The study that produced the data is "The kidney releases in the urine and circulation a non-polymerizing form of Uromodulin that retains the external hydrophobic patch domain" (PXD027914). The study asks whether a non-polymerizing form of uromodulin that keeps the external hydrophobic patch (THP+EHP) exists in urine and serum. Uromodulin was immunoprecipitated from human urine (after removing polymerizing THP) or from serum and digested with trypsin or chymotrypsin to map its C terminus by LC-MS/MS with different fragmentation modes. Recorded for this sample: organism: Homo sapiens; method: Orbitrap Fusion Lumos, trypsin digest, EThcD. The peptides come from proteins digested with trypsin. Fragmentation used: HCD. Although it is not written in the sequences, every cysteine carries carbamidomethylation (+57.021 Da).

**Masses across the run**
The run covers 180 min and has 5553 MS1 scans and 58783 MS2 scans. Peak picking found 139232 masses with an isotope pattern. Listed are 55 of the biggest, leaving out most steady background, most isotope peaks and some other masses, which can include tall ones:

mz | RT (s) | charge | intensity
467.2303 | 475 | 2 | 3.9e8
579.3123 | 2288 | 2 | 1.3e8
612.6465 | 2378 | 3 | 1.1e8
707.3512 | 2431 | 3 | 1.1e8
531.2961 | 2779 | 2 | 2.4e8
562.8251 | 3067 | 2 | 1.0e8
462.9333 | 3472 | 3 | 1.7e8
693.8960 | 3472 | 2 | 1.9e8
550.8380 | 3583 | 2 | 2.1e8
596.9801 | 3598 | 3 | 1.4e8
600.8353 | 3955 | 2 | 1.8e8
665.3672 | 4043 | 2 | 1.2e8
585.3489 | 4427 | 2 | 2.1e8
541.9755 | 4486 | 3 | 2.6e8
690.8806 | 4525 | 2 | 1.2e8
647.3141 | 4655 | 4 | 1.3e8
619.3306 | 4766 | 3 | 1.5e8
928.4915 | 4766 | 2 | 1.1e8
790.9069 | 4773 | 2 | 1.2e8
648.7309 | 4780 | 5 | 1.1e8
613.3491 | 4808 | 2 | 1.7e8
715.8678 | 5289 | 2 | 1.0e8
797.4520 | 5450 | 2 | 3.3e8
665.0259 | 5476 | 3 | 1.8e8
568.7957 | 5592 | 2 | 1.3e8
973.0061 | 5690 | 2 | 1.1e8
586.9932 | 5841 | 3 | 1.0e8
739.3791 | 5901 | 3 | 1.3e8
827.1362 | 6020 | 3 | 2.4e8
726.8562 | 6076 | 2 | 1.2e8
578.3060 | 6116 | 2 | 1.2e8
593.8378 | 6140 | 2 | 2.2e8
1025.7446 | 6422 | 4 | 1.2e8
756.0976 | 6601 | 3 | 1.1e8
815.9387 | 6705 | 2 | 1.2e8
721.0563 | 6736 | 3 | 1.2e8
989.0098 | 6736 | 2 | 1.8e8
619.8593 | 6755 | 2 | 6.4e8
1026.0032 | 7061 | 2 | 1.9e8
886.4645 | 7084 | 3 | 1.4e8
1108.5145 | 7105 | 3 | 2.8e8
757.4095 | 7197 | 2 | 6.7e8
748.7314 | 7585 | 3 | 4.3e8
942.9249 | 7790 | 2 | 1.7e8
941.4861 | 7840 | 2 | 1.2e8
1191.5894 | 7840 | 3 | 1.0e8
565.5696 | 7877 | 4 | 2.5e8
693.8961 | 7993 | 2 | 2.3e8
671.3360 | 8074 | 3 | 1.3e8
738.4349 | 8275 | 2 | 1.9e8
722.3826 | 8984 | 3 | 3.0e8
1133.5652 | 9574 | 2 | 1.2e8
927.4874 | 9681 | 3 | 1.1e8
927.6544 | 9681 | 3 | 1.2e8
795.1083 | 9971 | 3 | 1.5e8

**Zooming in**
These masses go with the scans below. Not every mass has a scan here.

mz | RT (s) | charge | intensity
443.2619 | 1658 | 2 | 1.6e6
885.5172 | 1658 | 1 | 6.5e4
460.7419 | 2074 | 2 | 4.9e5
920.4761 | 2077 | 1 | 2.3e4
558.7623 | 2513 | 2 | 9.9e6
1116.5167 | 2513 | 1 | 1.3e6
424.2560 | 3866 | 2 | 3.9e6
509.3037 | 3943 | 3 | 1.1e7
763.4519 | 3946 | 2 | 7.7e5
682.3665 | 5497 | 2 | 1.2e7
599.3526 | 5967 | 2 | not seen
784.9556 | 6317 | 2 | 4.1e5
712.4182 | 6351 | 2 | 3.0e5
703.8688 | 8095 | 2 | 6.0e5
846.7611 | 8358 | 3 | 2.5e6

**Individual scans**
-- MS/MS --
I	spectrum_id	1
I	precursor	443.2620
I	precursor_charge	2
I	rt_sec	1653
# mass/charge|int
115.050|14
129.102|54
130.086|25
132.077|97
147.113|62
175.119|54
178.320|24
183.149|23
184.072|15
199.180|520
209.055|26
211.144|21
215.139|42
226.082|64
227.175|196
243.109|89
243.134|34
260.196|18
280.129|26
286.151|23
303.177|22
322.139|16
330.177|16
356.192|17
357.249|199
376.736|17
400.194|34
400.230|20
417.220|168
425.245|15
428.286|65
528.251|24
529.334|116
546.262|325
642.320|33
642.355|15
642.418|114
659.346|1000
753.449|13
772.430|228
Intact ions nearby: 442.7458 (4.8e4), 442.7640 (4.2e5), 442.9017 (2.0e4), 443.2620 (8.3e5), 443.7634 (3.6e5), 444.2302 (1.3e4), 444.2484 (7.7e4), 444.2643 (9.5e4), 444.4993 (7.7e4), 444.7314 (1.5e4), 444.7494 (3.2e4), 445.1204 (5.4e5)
Ions assigned: y1 +R = 175.12, y2 +Q = 303.18, y3 +N = 417.22, y4 +E = 546.26, y5 +L = 659.35, y5(2+) = 330.18, y6 +L = 772.43, b2 +LL = 227.18, y2-NH3 = 286.15, y3-NH3 = 400.19, y4-H2O = 528.25, y5-NH3 = 642.32, a2 = 199.18, int(LE-CO) = 215.14, int(LE) = 243.13
Shortlist:
  LLLENQR (fairly high)
Another precursor seems to contribute: NQLTAPLK, 2+, precursor 442.76. Ions: y1 = 147.11, b2 = 243.11, y2 = 260.20, b3 = 356.19, y3 = 357.25, y4 = 428.29, y5 = 529.33, y6 = 642.42

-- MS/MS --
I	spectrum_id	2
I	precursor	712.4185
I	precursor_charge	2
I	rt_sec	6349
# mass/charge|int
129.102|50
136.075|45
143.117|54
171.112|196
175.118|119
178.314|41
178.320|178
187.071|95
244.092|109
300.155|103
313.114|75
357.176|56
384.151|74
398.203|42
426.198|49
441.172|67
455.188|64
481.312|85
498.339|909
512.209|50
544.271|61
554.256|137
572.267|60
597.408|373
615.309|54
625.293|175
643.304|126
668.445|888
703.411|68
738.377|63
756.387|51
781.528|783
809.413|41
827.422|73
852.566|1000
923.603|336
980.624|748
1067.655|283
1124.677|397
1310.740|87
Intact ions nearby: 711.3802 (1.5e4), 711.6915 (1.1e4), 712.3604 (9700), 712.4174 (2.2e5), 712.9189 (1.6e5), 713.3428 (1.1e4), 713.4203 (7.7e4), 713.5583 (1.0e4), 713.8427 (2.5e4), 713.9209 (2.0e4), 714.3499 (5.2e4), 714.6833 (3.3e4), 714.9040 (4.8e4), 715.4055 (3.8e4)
Ions assigned: y1 +R = 175.12, y4 +PLL = 498.34, y5 +V = 597.41, y6 +A = 668.45, y7 +L = 781.53, y8 +A = 852.57, y9 +A = 923.60, y10 +G = 980.62, y11 +S = 1067.66, y12 +G = 1124.68, y14 +GE = 1310.74, b2 +LG = 171.11, b3 +E = 300.16, b4 +G = 357.18, b7 +SGA = 572.27, b8 +A = 643.30, b9 +L = 756.39, b10 +A = 827.42, y4-NH3 = 481.31, b5-H2O = 426.20, b7-H2O = 554.26, b8-H2O = 625.29, b9-H2O = 738.38, b10-H2O = 809.41, a2 = 143.12, a7 = 544.27, a8 = 615.31, precursor-H2O(2+) = 703.41, int(GE) = 187.07, int(GEG) = 244.09
Shortlist:
  LGEGSGAALAVPLLR (high)

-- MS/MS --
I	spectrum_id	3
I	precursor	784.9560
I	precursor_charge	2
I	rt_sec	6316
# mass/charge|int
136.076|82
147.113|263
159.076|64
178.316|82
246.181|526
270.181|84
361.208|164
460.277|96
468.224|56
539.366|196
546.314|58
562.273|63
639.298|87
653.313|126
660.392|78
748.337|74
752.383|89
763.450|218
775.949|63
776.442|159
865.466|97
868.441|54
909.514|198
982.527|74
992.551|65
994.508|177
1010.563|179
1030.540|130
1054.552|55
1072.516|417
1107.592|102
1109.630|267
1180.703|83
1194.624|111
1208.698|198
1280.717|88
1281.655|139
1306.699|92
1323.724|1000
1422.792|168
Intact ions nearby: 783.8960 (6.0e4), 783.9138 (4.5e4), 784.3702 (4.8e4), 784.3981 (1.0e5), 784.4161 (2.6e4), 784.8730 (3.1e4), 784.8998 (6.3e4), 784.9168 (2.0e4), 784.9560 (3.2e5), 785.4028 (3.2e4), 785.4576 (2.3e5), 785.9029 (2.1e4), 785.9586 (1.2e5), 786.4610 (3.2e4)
Ions assigned: y1 +K = 147.11, y2 +V = 246.18, y3 +D = 361.21, y4 +V = 460.28, y6 +TV = 660.39, y10 = 1030.54, b2 +[Carbamyl]-LI = 270.18, b4 +LR = 539.37, b8 = 909.51, b9 +T = 1010.56, b10 +V = 1109.63, b11 +V = 1208.70, b12 +D = 1323.72, b13 +V = 1422.79, b9-H2O = 992.55, b10-H2O(2+) = 546.31, b12-NH3 = 1306.70, a11 = 1180.70, precursor-H2O(2+) = 775.95, precursor-NH3(2+) = 776.44, int(GT) = 159.08
Shortlist:
  [Carbamyl]-LILRPGTDTVVDVK (medium)

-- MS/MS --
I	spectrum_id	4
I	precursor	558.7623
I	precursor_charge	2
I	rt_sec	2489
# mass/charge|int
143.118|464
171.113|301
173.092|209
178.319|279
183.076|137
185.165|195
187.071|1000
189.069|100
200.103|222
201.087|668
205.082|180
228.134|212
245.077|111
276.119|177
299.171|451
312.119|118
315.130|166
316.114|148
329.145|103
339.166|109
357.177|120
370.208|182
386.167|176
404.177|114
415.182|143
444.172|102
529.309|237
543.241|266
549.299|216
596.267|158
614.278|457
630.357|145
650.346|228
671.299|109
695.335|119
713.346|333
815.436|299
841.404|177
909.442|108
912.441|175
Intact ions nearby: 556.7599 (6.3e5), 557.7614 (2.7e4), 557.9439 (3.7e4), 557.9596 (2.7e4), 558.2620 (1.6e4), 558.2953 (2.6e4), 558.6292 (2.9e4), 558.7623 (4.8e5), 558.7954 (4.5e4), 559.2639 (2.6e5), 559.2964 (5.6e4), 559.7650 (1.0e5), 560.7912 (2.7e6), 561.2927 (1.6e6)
Ions assigned: y2 +EG = 205.08, y3 +A = 276.12, y4 +Q = 404.18, b2 +GL = 171.11, b3 +Q = 299.17, b4 +A = 370.21, b6 +DE = 614.28, b7 +V = 713.35, b8 +Q = 841.40, b9 +A = 912.44, y2-H2O = 187.07, y4-H2O = 386.17, b6-H2O = 596.27, b7-H2O = 695.34, a2 = 143.12, int(AE-CO) = 173.09, int(AE-H2O) = 183.08, int(QA) = 200.10, int(AE) = 201.09, int(VQ) = 228.13, int(DE) = 245.08, int(QAD) = 315.13, int(ADE) = 316.11, int(QAE) = 329.15, int(EVQ-H2O) = 339.17, int(EVQ) = 357.18, int(ADEV) = 415.18, int(QADE) = 444.17
Shortlist:
  GLQADEVQAEG (high)

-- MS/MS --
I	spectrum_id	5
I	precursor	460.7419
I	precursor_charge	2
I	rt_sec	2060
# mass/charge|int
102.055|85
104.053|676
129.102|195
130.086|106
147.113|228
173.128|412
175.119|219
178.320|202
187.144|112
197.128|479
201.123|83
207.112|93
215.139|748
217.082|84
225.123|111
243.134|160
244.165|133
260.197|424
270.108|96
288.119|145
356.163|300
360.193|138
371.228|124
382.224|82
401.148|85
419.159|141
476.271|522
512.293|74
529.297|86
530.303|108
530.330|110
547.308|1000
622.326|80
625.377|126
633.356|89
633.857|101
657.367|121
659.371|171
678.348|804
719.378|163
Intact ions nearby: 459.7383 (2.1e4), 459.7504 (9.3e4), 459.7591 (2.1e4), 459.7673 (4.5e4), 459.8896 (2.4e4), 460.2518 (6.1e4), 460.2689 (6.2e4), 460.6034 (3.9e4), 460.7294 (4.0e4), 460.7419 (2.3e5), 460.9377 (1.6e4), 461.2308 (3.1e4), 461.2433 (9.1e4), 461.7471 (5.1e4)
Ions assigned: y1 +K = 147.11, y2 +I = 260.20, y4 +SE = 476.27, y5 +A = 547.31, y6 +M = 678.35, b2 +EL = 243.13, y1-H2O = 129.10, y1-NH3 = 130.09, y3-H2O = 371.23, y5-H2O = 529.30, b2-H2O = 225.12, b3-H2O = 356.16, a1 = 102.06, a2 = 215.14, int(SE) = 217.08, int(ASE-H2O) = 270.11, int(ASE) = 288.12, int(MASE) = 419.16, M immonium = 104.05
Shortlist:
  ELMASEIK (high)

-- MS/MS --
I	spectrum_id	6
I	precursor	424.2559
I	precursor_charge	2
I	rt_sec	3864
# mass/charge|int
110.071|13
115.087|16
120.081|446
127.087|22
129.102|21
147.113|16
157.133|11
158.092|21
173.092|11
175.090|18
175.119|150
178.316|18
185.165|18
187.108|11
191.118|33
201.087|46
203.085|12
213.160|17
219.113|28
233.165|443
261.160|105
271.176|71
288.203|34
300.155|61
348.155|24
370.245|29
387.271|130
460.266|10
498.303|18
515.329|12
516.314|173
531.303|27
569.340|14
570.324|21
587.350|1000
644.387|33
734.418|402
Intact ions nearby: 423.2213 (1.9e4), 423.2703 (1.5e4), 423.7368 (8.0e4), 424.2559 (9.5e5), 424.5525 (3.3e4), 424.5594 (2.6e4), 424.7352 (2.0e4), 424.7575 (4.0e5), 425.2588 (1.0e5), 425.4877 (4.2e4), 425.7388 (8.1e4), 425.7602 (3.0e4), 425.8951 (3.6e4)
Ions assigned: y1 +R = 175.12, y2 +L = 288.20, y3 +V = 387.27, y4 +E = 516.31, y5 +A = 587.35, y6 +F = 734.42, b2 +LF = 261.16, y1-NH3 = 158.09, y2-NH3 = 271.18, y3-NH3 = 370.25, y4-H2O = 498.30, y5-H2O = 569.34, y5-NH3 = 570.32, a2 = 233.17, int(AE-CO) = 173.09, int(VL-CO) = 185.17, int(FA-CO) = 191.12, int(AE) = 201.09, int(VL) = 213.16, int(FA) = 219.11, int(AEV) = 300.16, int(FAE) = 348.16, F immonium = 120.08
Shortlist:
  LFAEVLR (high)

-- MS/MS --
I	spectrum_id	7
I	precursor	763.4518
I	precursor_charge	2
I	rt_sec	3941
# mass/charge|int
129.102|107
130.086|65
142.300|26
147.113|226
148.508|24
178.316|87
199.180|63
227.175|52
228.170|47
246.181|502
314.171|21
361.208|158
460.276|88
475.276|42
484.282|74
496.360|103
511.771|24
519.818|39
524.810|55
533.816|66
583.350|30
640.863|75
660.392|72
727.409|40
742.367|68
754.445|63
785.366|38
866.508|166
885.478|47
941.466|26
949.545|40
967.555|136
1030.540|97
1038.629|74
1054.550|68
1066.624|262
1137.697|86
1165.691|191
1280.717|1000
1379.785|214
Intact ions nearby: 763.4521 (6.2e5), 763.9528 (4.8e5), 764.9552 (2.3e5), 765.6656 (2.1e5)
Ions assigned: y1 +K = 147.11, y2 +V = 246.18, y3 +D = 361.21, y4 +V = 460.28, y6 +TV = 660.39, y10 = 1030.54, b2 +LI = 227.18, b4 +LR = 496.36, b8 = 866.51, b9 +T = 967.56, b9(2+) = 484.28, b10 +V = 1066.62, b10(2+) = 533.82, b11 +V = 1165.69, b11(2+) = 583.35, b12 +D = 1280.72, b12(2+) = 640.86, b13 +V = 1379.79, y1-H2O = 129.10, y1-NH3 = 130.09, y2-H2O = 228.17, b9-H2O = 949.55, b9-H2O(2+) = 475.28, b10-H2O(2+) = 524.81, a2 = 199.18, a10 = 1038.63, a11 = 1137.70, precursor-H2O(2+) = 754.45, int(VVD) = 314.17
Shortlist:
  LILRPGTDTVVDVK (high)

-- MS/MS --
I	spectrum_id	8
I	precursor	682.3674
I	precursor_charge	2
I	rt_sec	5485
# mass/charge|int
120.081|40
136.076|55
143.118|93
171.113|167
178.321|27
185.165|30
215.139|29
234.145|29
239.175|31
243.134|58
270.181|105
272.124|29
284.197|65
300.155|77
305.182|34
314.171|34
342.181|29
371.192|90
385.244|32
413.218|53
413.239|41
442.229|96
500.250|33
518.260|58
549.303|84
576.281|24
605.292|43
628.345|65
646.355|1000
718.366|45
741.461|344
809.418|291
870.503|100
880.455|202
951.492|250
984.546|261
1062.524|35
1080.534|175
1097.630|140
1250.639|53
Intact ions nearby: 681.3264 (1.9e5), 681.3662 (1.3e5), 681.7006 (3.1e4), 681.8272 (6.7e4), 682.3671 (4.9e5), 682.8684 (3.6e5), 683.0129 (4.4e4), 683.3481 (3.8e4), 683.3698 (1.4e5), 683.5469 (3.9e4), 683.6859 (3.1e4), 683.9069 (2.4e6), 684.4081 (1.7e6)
Ions assigned: y2 +SK = 234.15, y3 +A = 305.18, y5 +PF = 549.30, y6 +P = 646.36, y7 +Y = 809.42, y8 +A = 880.46, y9 +A = 951.49, y10 +E = 1080.53, y12 +GI = 1250.64, b2 +IG = 171.11, b3 +I = 284.20, b4 +E = 413.24, y6-H2O = 628.35, y10-H2O = 1062.52, a2 = 143.12, a4 = 385.24, int(IE-CO) = 215.14, int(IE) = 243.13, int(EAA) = 272.12, int(GIE) = 300.16, int(IEA) = 314.17, int(PPF) = 342.18, int(GIEA) = 371.19, int(PPFA) = 413.22, int(PPFAS) = 500.25, F immonium = 120.08, Y immonium = 136.08
Shortlist:
  IGIEAAYPPFASK (high)

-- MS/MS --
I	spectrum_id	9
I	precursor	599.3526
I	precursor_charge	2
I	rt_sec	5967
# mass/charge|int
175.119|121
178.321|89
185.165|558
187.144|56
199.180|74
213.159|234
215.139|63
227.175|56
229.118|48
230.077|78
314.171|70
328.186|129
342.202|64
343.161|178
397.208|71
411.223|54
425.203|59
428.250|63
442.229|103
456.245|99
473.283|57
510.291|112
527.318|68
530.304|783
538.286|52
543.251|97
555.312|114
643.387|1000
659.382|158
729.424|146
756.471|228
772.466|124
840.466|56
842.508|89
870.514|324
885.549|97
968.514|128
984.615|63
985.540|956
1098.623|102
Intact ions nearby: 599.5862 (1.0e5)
Ions assigned: y1 +R = 175.12, y4 +NAL = 473.28, y5 +G = 530.30, y6 +L = 643.39, y7 +L = 756.47, y8 +N = 870.51, y9 +D = 985.54, y10 +L = 1098.62, b2 +VL = 213.16, b3 +D = 328.19, b4 +N = 442.23, b5 +L = 555.31, y9-NH3 = 968.51, b4-NH3 = 425.20, b5-NH3 = 538.29, a2 = 185.17, a5 = 527.32, int(LL-CO) = 199.18, int(LL) = 227.18, int(LD) = 229.12, int(DN) = 230.08, int(LDN) = 343.16, int(LDNL) = 456.25
Shortlist:
  VLDNLLGNALR (medium)
  VLDNLIGNALR (very low)

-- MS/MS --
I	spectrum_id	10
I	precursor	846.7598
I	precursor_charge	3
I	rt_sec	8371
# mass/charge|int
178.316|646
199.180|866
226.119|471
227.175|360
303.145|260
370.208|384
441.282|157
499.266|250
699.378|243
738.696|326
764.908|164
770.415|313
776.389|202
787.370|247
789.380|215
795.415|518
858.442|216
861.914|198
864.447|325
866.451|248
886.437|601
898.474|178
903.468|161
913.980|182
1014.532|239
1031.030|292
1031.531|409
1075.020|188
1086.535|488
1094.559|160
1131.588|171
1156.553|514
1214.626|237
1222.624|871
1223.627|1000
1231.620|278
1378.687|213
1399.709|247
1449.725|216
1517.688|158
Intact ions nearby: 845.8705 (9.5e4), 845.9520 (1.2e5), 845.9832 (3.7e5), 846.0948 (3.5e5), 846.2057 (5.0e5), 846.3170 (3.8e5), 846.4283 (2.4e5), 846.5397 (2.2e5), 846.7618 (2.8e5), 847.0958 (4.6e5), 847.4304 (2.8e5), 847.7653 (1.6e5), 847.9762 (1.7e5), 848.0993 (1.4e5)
Ions assigned: y2 +HF = 303.15, y4 +PV = 499.27, y7 +PQA = 795.42, y8 +A = 866.45, y10 +DI = 1094.56, y11 +H = 1231.62, y12 +F = 1378.69, y13 +A = 1449.73, y19(2+) = 1075.02, y20(2+) +Y = 1156.55, b2 +II = 227.18, a2 = 199.18
Shortlist:
  IIYEDDQVLAFHDIAPQAPVHF (fairly high)

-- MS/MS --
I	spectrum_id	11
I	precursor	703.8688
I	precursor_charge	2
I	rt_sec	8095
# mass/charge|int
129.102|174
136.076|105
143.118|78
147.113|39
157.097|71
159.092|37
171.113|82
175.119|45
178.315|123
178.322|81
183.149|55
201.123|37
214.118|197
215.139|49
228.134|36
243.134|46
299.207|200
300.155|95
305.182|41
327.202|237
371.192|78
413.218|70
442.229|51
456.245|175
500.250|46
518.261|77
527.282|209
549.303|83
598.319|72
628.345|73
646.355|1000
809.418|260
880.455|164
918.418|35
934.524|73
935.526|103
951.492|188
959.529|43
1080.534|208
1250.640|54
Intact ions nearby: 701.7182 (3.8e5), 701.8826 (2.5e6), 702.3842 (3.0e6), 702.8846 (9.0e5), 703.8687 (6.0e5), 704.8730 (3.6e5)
Against scan 8, this peptide measures about 43.00 Da heavier. Recurring here: that scan's y3, y5, y6, y7, y8, y9, y10 and y12. Moved by the same mass: that scan's b2 to 214.12, b3 to 327.20, b4 to 456.25.
Ions assigned: y1 +K = 147.11, y3 +AS = 305.18, y5 +PF = 549.30, y6 +P = 646.36, y7 +Y = 809.42, y8 +A = 880.46, y9 +A = 951.49, y10 +E = 1080.53, y12 +GI = 1250.64, b1 +[Carbamyl]-I = 157.10, b2 +G = 214.12, b3 +I = 327.20, b4 +E = 456.25, b5 +A = 527.28, b6 +A = 598.32, y6-H2O = 628.35, a1 = 129.10, a3 = 299.21, int(GI-CO) = 143.12, int(GI) = 171.11, int(IE-CO) = 215.14, int(IE) = 243.13, int(GIE) = 300.16, int(GIEA) = 371.19, int(PPFA) = 413.22, int(PPFAS) = 500.25, Y immonium = 136.08
Shortlist:
  [Carbamyl]-IGIEAAYPPFASK (fairly high)

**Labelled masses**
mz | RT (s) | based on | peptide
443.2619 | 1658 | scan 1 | LLLENQR
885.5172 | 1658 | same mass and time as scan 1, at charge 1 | LLLENQR
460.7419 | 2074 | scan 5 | ELMASEIK
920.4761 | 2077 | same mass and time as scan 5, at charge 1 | ELMASEIK
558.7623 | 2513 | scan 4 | GLQADEVQAEG
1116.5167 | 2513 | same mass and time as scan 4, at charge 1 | GLQADEVQAEG
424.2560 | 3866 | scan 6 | LFAEVLR
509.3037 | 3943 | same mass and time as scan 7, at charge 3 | LILRPGTDTVVDVK
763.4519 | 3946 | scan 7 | LILRPGTDTVVDVK
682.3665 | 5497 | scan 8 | IGIEAAYPPFASK
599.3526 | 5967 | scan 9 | VLDNLLGNALR (I or L uncertain)
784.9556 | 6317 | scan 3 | [Carbamyl]-LILRPGTDTVVDVK (uncertain)
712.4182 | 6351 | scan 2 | LGEGSGAALAVPLLR
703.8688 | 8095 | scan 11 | [Carbamyl]-IGIEAAYPPFASK
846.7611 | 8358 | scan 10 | IIYEDDQVLAFHDIAPQAPVHF